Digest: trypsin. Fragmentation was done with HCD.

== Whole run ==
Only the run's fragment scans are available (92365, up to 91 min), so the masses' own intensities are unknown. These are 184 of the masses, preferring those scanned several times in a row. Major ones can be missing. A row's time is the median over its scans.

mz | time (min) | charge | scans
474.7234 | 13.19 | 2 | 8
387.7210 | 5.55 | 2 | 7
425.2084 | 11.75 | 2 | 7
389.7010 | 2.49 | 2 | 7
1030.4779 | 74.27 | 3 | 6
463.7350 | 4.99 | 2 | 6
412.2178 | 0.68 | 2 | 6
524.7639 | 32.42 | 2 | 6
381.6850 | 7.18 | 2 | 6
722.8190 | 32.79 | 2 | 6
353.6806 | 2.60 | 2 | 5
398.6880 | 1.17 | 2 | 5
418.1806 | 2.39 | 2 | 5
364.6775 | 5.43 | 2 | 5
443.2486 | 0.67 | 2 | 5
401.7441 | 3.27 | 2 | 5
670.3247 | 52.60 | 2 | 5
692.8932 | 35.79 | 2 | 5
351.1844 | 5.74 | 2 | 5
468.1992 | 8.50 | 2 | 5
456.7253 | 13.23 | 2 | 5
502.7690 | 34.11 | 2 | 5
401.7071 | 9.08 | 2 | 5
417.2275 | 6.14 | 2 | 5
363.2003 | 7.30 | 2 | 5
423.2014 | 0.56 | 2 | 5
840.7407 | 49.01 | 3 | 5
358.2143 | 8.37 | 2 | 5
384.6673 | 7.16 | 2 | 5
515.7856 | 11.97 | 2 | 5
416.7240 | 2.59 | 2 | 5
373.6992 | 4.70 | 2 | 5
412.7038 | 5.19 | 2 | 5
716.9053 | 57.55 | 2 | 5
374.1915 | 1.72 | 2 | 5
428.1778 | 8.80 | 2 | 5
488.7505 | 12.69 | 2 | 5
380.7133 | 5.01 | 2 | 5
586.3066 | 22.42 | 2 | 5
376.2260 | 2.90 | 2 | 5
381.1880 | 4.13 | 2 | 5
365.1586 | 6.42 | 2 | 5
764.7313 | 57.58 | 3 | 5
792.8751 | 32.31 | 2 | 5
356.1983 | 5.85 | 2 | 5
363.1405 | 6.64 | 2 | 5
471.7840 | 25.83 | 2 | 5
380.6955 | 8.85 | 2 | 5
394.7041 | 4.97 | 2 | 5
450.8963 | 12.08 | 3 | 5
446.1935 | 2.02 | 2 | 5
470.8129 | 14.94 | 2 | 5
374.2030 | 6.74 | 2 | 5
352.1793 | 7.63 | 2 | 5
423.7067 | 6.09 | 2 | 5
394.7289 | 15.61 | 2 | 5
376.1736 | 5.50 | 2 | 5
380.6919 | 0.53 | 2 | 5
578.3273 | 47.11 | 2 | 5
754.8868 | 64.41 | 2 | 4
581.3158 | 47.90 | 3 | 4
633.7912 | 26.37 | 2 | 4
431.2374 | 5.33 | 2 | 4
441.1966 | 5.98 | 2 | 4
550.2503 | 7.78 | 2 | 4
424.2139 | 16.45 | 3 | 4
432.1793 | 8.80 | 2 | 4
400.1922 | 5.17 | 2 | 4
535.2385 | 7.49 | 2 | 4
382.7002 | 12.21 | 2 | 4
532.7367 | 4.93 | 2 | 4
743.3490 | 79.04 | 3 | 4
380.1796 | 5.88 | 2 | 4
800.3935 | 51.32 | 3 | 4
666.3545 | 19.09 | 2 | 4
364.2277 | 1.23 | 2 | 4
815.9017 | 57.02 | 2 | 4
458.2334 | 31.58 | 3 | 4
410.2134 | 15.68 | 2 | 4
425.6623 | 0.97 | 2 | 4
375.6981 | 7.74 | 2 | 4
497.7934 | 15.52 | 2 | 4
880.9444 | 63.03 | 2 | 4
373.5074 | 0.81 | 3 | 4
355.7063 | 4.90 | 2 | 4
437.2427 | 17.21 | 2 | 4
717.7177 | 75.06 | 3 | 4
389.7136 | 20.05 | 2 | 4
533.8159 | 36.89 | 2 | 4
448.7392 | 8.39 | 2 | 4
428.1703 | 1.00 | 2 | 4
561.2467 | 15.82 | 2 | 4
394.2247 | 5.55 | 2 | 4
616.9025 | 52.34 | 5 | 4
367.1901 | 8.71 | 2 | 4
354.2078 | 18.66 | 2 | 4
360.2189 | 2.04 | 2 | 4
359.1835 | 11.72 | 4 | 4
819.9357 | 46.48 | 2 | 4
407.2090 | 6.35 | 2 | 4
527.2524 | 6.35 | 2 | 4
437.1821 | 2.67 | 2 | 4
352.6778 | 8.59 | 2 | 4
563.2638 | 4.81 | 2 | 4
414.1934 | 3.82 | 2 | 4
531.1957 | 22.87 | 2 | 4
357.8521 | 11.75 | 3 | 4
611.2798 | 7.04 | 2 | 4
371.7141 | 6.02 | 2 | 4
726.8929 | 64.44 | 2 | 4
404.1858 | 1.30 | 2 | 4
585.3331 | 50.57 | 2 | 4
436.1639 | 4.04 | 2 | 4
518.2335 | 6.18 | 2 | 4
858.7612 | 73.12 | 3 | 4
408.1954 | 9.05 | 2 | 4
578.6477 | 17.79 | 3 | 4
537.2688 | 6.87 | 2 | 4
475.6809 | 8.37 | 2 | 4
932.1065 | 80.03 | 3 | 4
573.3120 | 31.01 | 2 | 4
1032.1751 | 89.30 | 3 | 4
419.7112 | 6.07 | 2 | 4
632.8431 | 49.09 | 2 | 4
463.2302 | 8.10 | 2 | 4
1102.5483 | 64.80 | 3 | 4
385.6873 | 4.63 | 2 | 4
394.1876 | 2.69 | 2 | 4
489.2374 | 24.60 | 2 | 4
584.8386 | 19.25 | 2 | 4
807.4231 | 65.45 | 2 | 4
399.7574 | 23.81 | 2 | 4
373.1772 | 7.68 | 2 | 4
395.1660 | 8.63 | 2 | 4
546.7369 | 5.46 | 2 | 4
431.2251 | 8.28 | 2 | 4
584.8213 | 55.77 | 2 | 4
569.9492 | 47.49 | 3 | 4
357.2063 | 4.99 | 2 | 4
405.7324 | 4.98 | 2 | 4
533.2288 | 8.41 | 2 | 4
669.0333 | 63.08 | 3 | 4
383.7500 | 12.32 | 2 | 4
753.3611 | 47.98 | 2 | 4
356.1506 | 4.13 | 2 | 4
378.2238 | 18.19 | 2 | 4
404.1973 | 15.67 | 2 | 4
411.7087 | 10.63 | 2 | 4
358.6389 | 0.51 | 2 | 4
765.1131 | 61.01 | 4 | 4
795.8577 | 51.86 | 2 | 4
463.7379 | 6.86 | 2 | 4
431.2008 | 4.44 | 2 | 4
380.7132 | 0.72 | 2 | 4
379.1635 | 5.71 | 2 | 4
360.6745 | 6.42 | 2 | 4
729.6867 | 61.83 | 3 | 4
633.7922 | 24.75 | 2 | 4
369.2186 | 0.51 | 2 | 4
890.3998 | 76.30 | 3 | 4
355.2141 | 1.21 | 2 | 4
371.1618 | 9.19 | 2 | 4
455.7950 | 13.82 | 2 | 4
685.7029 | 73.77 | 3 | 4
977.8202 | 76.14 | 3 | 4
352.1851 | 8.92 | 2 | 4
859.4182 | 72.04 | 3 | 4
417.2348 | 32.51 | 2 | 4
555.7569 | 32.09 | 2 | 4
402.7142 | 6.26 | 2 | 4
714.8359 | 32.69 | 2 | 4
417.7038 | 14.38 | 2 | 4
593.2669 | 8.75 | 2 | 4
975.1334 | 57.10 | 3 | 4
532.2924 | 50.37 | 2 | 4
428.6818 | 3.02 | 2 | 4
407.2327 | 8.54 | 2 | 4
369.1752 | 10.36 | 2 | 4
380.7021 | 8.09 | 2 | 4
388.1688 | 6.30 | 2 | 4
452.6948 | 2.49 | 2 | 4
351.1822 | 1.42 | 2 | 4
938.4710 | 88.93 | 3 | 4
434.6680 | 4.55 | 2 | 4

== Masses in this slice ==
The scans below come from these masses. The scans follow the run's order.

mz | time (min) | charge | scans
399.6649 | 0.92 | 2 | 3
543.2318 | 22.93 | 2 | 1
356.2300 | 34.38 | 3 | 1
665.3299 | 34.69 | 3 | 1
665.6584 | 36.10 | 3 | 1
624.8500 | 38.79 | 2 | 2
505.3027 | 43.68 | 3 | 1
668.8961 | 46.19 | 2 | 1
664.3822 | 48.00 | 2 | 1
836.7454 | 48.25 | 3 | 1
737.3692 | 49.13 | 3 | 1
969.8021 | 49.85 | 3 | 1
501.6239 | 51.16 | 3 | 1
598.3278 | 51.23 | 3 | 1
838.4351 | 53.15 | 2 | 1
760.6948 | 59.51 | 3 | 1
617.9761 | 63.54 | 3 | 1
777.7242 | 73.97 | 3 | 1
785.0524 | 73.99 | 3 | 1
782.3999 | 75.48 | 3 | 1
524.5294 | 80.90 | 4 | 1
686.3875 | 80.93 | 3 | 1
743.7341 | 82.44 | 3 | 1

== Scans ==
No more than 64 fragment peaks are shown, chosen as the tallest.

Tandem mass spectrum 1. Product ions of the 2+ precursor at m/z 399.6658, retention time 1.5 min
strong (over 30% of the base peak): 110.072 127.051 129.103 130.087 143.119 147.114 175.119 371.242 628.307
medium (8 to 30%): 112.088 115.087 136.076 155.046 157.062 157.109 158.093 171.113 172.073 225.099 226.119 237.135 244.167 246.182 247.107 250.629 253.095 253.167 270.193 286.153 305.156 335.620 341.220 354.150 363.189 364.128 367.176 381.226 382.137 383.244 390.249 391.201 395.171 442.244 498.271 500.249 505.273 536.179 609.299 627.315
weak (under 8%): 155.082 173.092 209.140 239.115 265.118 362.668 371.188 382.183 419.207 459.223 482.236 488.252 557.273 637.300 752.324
Ions assigned: no ion series assigned
Sequence: none found

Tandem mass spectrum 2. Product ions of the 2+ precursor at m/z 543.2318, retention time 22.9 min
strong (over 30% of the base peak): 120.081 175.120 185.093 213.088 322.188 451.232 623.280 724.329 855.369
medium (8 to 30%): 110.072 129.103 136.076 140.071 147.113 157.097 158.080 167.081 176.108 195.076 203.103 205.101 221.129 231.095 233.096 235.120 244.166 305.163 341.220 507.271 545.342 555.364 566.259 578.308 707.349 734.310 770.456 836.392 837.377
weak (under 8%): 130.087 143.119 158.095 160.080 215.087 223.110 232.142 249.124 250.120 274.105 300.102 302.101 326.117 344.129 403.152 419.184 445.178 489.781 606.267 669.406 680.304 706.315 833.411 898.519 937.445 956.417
Ions assigned: 175.120 (y1 +R), 322.188 (y2 +F), 451.232 (y3 +E), 566.259 (y4 +D), 623.280 (y5 +G), 724.329 (y6 +T), 855.369 (y7 +M), 956.417 (y8 +T), 231.095 (b2 +ET), 158.095 (y1-NH3), 305.163 (y2-NH3), 706.315 (y6-H2O), 419.184 (y7-H2O^2), 213.088 (b2-H2O), 344.129 (b3-H2O), 445.178 (b4-H2O), 203.103 (a2), 205.101 (internal TM-CO), 215.087 (internal TM-H2O), 233.096 (internal TM), 274.105 (internal TGD), 302.101 (internal GDE), 120.081 (Imm-F)
Sequence: ETMTGDEFR, 99%
Probable second peptide in the scan: SPQTNPIIGR, charge 2, m/z 541.80; its peaks: 185.093 (b2), 232.142 (y2), 555.364 (y5), 669.406 (y6), 770.456 (y7), 898.519 (y8)

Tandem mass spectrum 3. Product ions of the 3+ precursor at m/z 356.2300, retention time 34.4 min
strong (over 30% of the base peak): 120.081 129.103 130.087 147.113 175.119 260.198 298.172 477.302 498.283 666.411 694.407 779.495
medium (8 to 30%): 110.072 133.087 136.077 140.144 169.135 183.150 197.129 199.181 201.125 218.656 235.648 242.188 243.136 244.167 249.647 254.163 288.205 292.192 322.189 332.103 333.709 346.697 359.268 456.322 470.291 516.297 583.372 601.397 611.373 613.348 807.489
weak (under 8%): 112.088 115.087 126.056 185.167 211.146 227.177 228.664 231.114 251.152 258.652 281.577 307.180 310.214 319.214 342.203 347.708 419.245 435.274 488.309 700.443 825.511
Ions assigned: 147.113 (y1 +K), 260.198 (y2 +L), 359.268 (y3 +V), 456.322 (y4 +P), 228.664 (y4^2), 700.443 (y6 +PF), 477.302 (y8^2 +PR), 211.146 (b2 +LP), 611.373 (b5 +RPF), 807.489 (b7 +PV), 129.103 (y1-H2O), 130.087 (y1-NH3), 242.188 (y2-H2O), 175.119 (b3-H2O^2), 183.150 (a2), 583.372 (a5), 779.495 (a7), 310.214 (internal PVL), 498.283 (internal PRPF), 694.407 (internal PRPFPV), 112.088 (Imm-R-NH3), 120.081 (Imm-F)
Sequence: LPRPFPVLK, 99%

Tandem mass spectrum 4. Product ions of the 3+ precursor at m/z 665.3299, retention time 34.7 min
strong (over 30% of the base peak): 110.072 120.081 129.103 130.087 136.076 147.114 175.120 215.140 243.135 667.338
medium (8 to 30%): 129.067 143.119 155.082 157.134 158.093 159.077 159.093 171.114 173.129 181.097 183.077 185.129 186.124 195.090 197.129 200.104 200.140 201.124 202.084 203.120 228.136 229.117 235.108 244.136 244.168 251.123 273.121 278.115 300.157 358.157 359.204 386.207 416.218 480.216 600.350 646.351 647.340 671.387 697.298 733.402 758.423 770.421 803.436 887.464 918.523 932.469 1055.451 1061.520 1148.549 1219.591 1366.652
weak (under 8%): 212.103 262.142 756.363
Ions assigned: 147.114 (y1 +K), 803.436 (y7), 932.469 (y8 +E), 1061.520 (y9 +E), 1148.549 (y10 +S), 1219.591 (y11 +A), 1366.652 (y12 +F), 243.135 (b2 +LE), 129.103 (y1-H2O), 130.087 (y1-NH3), 215.140 (a2), 273.121 (internal ASN), 386.207 (internal ASNL), 120.081 (Imm-F)
Sequence: LEASNLFASEEAEEQAKK, 90%

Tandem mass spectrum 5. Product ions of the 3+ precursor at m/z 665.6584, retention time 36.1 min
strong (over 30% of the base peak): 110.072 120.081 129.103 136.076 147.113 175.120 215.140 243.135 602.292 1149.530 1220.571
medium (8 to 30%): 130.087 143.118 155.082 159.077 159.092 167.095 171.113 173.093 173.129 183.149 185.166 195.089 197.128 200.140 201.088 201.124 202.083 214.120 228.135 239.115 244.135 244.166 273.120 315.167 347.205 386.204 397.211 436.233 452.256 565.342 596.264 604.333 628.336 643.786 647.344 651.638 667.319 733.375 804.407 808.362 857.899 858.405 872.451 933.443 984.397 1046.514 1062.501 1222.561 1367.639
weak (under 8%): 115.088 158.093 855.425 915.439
Relative to scan 4, the neutral mass is about 0.99 Da heavier. Recurring here: scan 4's b2 and y1. Shifted by that mass: scan 4's y7 to 804.407, y10 to 1149.530, y11 to 1220.571, y12 to 1367.639.
Ions assigned: 147.113 (y1 +K), 604.333 (y5), 733.375 (y6 +E), 804.407 (y7 +A), 1149.530 (y10 +SEE), 1220.571 (y11 +A), 1367.639 (y12 +F), 243.135 (b2 +LE), 628.336 (b6), 129.103 (y1-H2O), 130.087 (y1-NH3), 215.140 (a2), 273.120 (internal ASN), 315.167 (internal SNL), 386.204 (internal ASNL), 120.081 (Imm-F)
Sequence: LEASNLFASEEAEEQ(+0.98)AKK, 90%

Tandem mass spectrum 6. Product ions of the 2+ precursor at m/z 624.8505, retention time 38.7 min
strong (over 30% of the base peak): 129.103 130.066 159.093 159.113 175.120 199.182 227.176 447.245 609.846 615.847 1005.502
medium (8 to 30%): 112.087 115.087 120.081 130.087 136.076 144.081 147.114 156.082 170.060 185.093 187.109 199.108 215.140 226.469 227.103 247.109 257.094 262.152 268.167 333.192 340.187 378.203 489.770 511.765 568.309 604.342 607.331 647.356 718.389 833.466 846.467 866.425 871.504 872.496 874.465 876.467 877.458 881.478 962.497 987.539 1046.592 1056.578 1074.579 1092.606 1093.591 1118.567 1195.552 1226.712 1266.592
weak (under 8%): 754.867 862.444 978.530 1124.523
Ions assigned: 175.120 (y1 +R), 262.152 (y2 +S), 871.504 (y9), 511.765 (y10^2 +E(+21.98)), 568.309 (y11^2 +I), 227.176 (b2 +LI), 378.203 (b3 +E(+21.98)), 874.465 (b9), 987.539 (b10 +I), 1074.579 (b11 +S), 1005.502 (y10-NH3), 1118.567 (y11-NH3), 1056.578 (b11-H2O), 199.182 (a2), 846.467 (a9), 1046.592 (a11), 615.847 (p-H2O^2), 268.167 (internal PGI), 112.087 (Imm-R-NH3)
Sequence: LIESAAPGIISR plus a sodium ion in place of a proton (+21.982 Da), site not determined, 90%

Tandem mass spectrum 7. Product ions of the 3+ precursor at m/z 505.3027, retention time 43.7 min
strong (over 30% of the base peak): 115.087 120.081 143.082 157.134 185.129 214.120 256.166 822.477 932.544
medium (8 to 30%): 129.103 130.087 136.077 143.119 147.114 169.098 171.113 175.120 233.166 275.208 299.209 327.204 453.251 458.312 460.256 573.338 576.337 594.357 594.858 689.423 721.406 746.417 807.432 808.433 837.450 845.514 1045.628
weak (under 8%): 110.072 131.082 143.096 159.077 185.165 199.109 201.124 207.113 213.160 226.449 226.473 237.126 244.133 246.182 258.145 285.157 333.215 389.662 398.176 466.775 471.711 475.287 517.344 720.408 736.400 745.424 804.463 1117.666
Ions assigned: 147.114 (y1 +K), 275.208 (y2 +K), 475.287 (y4 +AE), 576.337 (y5 +T), 689.423 (y6 +L), 845.514 (y8 +GV), 932.544 (y9 +S), 466.775 (y9^2), 1045.628 (y10 +L), 594.357 (y12^2 +AA), 143.082 (b2 +AA), 214.120 (b3 +A), 327.204 (b4 +I), 129.103 (y1-H2O), 130.087 (y1-NH3), 115.087 (a2), 299.209 (a4), 256.166 (internal AAI), 258.145 (internal LSG), 594.858 (y12^2 iso1)
Sequence: AAAIAALSGVLTAEKK, 99%

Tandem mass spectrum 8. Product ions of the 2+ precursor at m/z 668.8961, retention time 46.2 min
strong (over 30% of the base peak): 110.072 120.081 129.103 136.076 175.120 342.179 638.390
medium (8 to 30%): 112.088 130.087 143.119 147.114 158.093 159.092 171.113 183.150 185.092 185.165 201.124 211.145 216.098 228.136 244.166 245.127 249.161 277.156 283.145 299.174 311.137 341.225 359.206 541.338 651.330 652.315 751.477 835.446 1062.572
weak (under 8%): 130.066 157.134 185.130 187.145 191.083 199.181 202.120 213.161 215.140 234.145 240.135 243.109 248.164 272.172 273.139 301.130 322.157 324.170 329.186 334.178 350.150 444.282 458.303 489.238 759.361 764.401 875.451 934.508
Ions assigned: no ion series assigned
Sequence: unassigned

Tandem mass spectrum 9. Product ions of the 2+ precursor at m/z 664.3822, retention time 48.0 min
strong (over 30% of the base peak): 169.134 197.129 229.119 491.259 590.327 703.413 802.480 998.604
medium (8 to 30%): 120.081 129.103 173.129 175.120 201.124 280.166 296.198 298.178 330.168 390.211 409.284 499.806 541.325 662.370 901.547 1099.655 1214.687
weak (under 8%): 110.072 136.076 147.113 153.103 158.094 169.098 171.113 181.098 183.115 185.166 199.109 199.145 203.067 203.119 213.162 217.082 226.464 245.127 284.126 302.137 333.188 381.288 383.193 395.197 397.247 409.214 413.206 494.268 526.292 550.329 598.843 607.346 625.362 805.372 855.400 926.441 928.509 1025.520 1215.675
Ions assigned: no ion series assigned
Sequence: unknown

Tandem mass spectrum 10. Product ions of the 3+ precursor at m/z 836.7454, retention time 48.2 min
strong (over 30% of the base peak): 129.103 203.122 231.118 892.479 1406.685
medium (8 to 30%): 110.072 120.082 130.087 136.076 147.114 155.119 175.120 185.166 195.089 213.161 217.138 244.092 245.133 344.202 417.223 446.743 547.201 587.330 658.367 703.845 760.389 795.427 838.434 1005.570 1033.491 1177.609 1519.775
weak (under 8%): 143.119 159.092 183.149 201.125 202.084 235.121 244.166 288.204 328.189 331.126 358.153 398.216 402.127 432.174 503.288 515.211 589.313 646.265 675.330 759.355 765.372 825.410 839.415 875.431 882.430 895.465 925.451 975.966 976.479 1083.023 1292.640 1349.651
Ions assigned: 175.120 (y1 +R), 417.223 (y4 +GNA), 587.330 (y6 +GI), 658.367 (y7 +A), 795.427 (y8 +H), 398.216 (y8^2), 892.479 (y9 +P), 446.743 (y9^2), 1005.570 (y10 +I), 503.288 (y10^2), 1177.609 (y12 +GD), 589.313 (y12^2), 1292.640 (y13 +D), 1349.651 (y14 +G), 675.330 (y14^2), 1406.685 (y15 +G), 703.845 (y15^2), 1519.775 (y16 +I), 760.389 (y16^2), 925.451 (y19^2 +SNE), 975.966 (y20^2 +T), 1033.491 (y21^2 +D), 1083.023 (y22^2 +V), 231.118 (b2 +VM), 344.202 (b3 +I), 203.122 (a2), 185.166 (internal IV-CO), 202.084 (internal SN), 213.161 (internal IV), 217.138 (internal MI-CO), 235.121 (internal PH), 245.133 (internal MI), 328.189 (internal IVD), 331.126 (internal SNE), 432.174 (internal TSNE), 110.072 (Imm-H)
Sequence: VMIVDTSNEIGGDGDIPHAGIGNAR, 99%

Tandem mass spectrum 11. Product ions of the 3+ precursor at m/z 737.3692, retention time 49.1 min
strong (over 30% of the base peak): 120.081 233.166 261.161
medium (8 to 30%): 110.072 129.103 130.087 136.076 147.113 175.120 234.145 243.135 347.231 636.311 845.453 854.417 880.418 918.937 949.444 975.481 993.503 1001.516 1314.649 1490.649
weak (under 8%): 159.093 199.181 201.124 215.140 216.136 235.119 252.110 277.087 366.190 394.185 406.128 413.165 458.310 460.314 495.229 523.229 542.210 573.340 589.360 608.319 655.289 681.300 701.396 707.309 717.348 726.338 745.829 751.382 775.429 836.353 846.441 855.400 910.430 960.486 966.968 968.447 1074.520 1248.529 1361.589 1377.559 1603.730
Ions assigned: 147.113 (y1 +K), 234.145 (y2 +S), 347.231 (y3 +L), 460.314 (y4 +I), 589.360 (y5 +E), 775.429 (y7 +AD), 1001.516 (y9 +PE), 1314.649 (y12 +PTD), 854.417 (y16^2), 918.937 (y17^2 +E), 975.481 (y18^2 +I), 261.161 (b2 +FI), 129.103 (y1-H2O), 130.087 (y1-NH3), 216.136 (y2-H2O), 717.348 (y13-H2O^2), 910.430 (y17-NH3^2), 966.968 (y18-NH3^2), 1603.730 (b15-H2O), 233.166 (a2), 201.124 (internal LS), 215.140 (internal IE-CO), 235.119 (internal HP), 243.135 (internal IE), 252.110 (internal NH), 394.185 (internal AANH), 413.165 (internal DPEA), 542.210 (internal PEADE), 110.072 (Imm-H), 120.081 (Imm-F)
Sequence: FIIEAANHPTDPEADEILSK, 99%

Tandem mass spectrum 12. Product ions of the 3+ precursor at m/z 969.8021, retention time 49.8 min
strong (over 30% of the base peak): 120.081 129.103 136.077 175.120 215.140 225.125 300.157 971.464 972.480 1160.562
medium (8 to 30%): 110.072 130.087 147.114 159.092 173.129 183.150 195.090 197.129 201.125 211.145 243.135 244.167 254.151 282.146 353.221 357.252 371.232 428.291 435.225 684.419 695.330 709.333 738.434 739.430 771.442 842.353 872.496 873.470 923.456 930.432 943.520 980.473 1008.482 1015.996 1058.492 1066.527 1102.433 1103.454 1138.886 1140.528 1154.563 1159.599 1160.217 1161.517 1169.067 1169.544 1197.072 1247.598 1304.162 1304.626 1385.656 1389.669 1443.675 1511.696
Ions assigned: 147.114 (y1 +K), 357.252 (y3 +PI), 428.291 (y4 +A), 684.419 (y7 +GAQ), 771.442 (y8 +S), 872.496 (y9 +T), 943.520 (y10 +A), 1159.599 (y12 +DT), 201.125 (b2 +LS), 435.225 (b4 +SF), 1389.669 (b12), 695.330 (b12^2), 129.103 (y1-H2O), 130.087 (y1-NH3), 173.129 (a2), 120.081 (Imm-F)
Sequence: LSSFLPKEDEQDMEVDTATSGAQAPIK, 90%

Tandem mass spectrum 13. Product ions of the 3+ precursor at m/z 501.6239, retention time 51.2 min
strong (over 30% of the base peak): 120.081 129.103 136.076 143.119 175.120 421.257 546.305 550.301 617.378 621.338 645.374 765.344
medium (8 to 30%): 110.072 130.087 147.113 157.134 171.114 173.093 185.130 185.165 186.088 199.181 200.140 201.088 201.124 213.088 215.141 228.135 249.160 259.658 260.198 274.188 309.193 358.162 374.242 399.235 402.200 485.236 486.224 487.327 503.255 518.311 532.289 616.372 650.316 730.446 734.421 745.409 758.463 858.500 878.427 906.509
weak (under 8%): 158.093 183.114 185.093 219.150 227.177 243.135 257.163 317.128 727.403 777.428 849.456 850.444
Ions assigned: 147.113 (y1 +K), 260.198 (y2 +I), 374.242 (y3 +N), 487.327 (y4 +L), 616.372 (y5 +E), 745.409 (y6 +E), 858.500 (y7 +L), 399.235 (b3 +LRE), 546.305 (b4 +F), 645.374 (b5 +V), 758.463 (b6 +L), 129.103 (y1-H2O), 130.087 (y1-NH3), 727.403 (y6-H2O), 518.311 (a4), 617.378 (a5), 486.224 (internal EELN), 532.289 (internal REFV), 120.081 (Imm-F)
Sequence: LREFVLEELNIK, 99%
Probable second peptide in the scan: KGTDTFDIAEFVR, charge 3, m/z 500.26; its peaks: 175.120 (y1), 274.188 (y2), 402.200 (b4), 421.257 (y3), 550.301 (y4), 621.338 (y5), 650.316 (b6), 734.421 (y6), 765.344 (b7), 849.456 (y7), 878.427 (b8)

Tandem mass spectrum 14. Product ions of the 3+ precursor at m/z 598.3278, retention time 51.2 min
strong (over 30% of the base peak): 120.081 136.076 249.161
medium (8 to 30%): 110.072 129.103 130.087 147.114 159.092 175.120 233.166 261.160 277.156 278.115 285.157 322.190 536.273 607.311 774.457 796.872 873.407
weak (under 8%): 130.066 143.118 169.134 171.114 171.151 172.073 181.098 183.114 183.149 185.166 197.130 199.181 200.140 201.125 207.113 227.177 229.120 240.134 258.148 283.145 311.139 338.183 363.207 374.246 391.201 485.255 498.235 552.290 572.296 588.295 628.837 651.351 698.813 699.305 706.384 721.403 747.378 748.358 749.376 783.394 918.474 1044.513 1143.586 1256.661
Ions assigned: 147.114 (y1 +K), 536.273 (y4 +PYE), 607.311 (y5 +A), 706.384 (y6 +V), 1044.513 (y9 +NSH), 1143.586 (y10 +V), 572.296 (y10^2), 1256.661 (y11 +L), 628.837 (y11^2), 277.156 (b2 +IY), 129.103 (y1-H2O), 130.087 (y1-NH3), 258.148 (y2-H2O), 130.066 (y2-NH3^2), 249.161 (a2), 143.118 (internal VA-CO), 171.114 (internal VA), 199.181 (internal IL-CO), 227.177 (internal IL), 233.166 (internal FI-CO), 261.160 (internal FI), 283.145 (internal YF-CO), 311.139 (internal YF), 374.246 (internal FIL), 110.072 (Imm-H), 120.081 (Imm-F), 136.076 (Imm-Y)
Sequence: IYFILVNSHVAPYEK, 99%

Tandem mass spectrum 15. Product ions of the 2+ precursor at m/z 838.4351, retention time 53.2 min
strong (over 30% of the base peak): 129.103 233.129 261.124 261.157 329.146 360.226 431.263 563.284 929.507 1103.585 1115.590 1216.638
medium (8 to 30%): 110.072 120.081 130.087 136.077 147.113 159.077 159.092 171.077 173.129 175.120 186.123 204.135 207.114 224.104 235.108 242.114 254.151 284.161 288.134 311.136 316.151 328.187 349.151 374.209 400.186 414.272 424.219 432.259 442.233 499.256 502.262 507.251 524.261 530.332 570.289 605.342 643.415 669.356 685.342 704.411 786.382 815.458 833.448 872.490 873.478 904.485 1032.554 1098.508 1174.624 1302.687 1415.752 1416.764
Ions assigned: 175.120 (y1 +R), 605.342 (y5), 704.411 (y6 +V), 833.448 (y7 +E), 904.485 (y8 +A), 1032.554 (y9 +Q), 1103.585 (y10 +A), 1174.624 (y11 +A), 1302.687 (y12 +Q), 1415.752 (y13 +L), 261.124 (b2 +PY), 374.209 (b3 +L), 502.262 (b4 +Q), 233.129 (a2), 284.161 (internal VPS), 311.136 (internal QAE-H2O), 329.146 (internal QAE), 400.186 (internal AQAE), 120.081 (Imm-F), 136.077 (Imm-Y), 1416.764 (y13 iso1)
Sequence: PYLQAAQAEVPSFVR, 90%

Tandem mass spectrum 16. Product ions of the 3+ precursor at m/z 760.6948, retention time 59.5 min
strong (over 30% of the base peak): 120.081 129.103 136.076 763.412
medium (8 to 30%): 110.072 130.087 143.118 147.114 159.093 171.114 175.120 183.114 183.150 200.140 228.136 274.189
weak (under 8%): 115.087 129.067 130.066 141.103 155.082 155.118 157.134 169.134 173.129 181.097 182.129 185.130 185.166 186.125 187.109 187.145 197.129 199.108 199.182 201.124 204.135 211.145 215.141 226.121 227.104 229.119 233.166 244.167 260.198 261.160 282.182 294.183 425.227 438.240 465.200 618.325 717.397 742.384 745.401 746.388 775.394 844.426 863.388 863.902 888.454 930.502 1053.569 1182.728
Ions assigned: 147.114 (y1 +K), 294.183 (y2 +F), 425.227 (y3 +M), 863.388 (y14^2), 228.136 (b2 +QV), 129.103 (y1-H2O), 130.087 (y1-NH3), 438.240 (b4-H2O), 200.140 (a2), 110.072 (Imm-H), 120.081 (Imm-F)
Sequence: QVIDVPTEHDQEMSFVMFK, 75%

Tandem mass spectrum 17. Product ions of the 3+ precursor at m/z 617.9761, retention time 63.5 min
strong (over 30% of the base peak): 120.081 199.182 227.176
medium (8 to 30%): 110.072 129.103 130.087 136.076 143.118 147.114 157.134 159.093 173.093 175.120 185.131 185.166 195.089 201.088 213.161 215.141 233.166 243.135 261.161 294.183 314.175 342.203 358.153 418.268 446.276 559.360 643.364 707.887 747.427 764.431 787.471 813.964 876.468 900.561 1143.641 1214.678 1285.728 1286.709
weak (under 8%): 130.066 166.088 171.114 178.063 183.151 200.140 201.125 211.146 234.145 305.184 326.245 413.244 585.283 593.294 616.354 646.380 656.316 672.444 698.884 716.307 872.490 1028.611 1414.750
Ions assigned: 147.114 (y1 +K), 234.145 (y2 +S), 305.184 (y3 +A), 418.268 (y4 +L), 646.380 (y6 +DI), 747.427 (y7 +T), 876.468 (y8 +E), 185.131 (b2 +AI), 314.175 (b3 +E), 716.307 (b7), 129.103 (y1-H2O), 130.087 (y1-NH3), 201.125 (y4-NH3^2), 157.134 (a2), 342.203 (internal DIL), 413.244 (internal DILA), 120.081 (Imm-F)
Sequence: AIEEGTDFIETDILASK, 99%

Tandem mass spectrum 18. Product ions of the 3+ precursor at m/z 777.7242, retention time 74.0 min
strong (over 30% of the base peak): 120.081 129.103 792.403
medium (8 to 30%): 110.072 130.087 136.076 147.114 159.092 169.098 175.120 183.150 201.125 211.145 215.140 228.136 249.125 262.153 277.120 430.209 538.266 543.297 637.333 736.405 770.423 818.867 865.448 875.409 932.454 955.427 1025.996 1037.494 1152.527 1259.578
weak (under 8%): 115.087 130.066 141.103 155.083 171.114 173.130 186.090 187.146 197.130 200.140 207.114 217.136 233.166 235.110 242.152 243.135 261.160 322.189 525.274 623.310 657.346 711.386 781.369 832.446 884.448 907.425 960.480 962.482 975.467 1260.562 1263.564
Ions assigned: 175.120 (y1 +R), 262.153 (y2 +S), 538.266 (y4 +FE), 637.333 (y5 +V), 736.405 (y6 +V), 865.448 (y7 +E), 1037.494 (y9 +GD), 1152.527 (y10 +D), 228.136 (b2 +LN), 657.346 (b6), 770.423 (b7 +I), 1263.564 (y11-NH3), 200.140 (a2), 430.209 (internal PFGQ), 525.274 (internal PALQD), 543.297 (internal PFGQI), 120.081 (Imm-F)
Sequence: LNPFGQIPALQDGDEVVFESR, 99%

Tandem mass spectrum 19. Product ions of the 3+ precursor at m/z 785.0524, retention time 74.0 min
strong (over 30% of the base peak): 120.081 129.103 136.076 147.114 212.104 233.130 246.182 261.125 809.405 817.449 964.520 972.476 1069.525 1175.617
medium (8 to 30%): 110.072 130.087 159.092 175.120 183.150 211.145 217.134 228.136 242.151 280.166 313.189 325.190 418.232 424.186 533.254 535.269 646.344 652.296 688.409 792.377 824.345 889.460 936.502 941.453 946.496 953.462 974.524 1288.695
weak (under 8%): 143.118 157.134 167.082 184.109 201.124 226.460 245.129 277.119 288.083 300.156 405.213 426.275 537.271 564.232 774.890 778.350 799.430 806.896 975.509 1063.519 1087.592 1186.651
Ions assigned: no ion series assigned
Sequence: no reliable match

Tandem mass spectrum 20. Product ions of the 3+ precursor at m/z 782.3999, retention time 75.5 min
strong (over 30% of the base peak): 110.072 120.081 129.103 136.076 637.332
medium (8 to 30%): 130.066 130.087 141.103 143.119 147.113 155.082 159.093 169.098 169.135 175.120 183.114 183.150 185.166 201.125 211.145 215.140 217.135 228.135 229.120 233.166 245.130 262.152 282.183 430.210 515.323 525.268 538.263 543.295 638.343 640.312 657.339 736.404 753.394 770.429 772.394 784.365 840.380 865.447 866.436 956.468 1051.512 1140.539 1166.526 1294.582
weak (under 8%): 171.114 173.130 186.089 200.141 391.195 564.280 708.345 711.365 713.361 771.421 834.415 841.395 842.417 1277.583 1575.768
Ions assigned: no ion series assigned
Sequence: no confident match

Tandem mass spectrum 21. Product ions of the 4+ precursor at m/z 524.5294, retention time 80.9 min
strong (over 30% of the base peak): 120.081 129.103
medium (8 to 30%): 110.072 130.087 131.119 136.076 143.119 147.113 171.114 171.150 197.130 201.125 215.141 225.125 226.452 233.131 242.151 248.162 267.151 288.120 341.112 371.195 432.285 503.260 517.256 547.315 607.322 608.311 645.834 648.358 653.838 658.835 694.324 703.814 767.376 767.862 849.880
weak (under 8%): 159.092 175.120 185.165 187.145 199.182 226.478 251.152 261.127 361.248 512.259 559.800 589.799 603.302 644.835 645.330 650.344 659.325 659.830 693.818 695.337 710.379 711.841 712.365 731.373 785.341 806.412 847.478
Ions assigned: no ion series assigned
Sequence: no peptide assigned

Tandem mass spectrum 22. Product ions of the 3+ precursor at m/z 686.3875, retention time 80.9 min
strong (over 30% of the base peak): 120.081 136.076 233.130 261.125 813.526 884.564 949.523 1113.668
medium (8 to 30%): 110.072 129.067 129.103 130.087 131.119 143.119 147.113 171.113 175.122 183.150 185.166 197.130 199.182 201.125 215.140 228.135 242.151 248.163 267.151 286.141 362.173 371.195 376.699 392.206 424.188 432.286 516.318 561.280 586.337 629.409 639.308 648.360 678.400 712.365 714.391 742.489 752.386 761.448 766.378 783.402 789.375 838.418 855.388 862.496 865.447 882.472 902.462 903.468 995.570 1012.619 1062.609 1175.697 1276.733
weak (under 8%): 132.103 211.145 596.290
Ions assigned: 147.113 (y1 +K), 248.163 (y2 +T), 432.286 (y4 +AL), 648.360 (y6 +TD), 761.448 (y7 +L), 862.496 (y8 +T), 949.523 (y9 +S), 1062.609 (y10 +I), 1175.697 (y11 +I), 242.151 (b2 +LQ), 371.195 (b3 +E), 712.365 (b6 +LNN), 783.402 (b7 +A), 882.472 (b8 +V), 995.570 (b9 +I), 129.103 (y1-H2O), 130.087 (y1-NH3), 766.378 (b7-NH3), 865.447 (b8-NH3)
Sequence: LQELNNAVIISTLTDALTK, 99%

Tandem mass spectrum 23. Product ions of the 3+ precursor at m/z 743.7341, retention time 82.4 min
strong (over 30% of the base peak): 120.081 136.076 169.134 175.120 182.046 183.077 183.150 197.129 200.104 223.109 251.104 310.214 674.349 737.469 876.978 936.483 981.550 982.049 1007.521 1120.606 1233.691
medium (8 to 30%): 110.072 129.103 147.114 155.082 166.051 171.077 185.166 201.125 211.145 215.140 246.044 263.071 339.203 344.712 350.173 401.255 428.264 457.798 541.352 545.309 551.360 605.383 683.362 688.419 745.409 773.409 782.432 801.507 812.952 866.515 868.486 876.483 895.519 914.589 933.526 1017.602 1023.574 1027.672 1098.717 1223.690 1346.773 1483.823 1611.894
Ions assigned: 175.120 (y1 +R), 683.362 (y6), 782.432 (y7 +V), 895.519 (y8 +L), 1023.574 (y9 +Q), 1223.690 (y11 +SI), 251.104 (b2 +SY), 350.173 (b3 +V), 981.550 (y18-NH3^2), 223.109 (a2), 110.072 (Imm-H), 136.076 (Imm-Y)
Sequence: SYVLTALEESIQLVNSAVHR, 90%

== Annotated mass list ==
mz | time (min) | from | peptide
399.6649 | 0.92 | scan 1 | unlabelled
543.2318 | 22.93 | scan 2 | ETMTGDEFR
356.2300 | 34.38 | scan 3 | LPRPFPVLK
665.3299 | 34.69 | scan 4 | LEASNLFASEEAEEQAKK
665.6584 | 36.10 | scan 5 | LEASNLFASEEAEEQ(+0.98)AKK
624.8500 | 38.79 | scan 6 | LIESAAPGIISR, carrying a sodium ion in place of a proton (+21.982 Da) at an undetermined site
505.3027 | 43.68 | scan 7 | AAAIAALSGVLTAEKK
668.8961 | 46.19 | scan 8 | unlabelled
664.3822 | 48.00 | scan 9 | unlabelled
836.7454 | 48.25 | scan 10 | VMIVDTSNEIGGDGDIPHAGIGNAR
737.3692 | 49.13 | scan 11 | FIIEAANHPTDPEADEILSK
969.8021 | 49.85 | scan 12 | LSSFLPKEDEQDMEVDTATSGAQAPIK
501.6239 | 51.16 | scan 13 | LREFVLEELNIK
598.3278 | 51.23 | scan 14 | IYFILVNSHVAPYEK
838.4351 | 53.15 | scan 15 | PYLQAAQAEVPSFVR
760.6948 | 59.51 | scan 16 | QVIDVPTEHDQEMSFVMFK (uncertain)
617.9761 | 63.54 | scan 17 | AIEEGTDFIETDILASK
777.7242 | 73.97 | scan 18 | LNPFGQIPALQDGDEVVFESR
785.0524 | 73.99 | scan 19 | unlabelled
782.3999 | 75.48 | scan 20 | unlabelled
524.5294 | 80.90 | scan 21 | unlabelled
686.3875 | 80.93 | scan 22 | LQELNNAVIISTLTDALTK
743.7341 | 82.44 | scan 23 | SYVLTALEESIQLVNSAVHR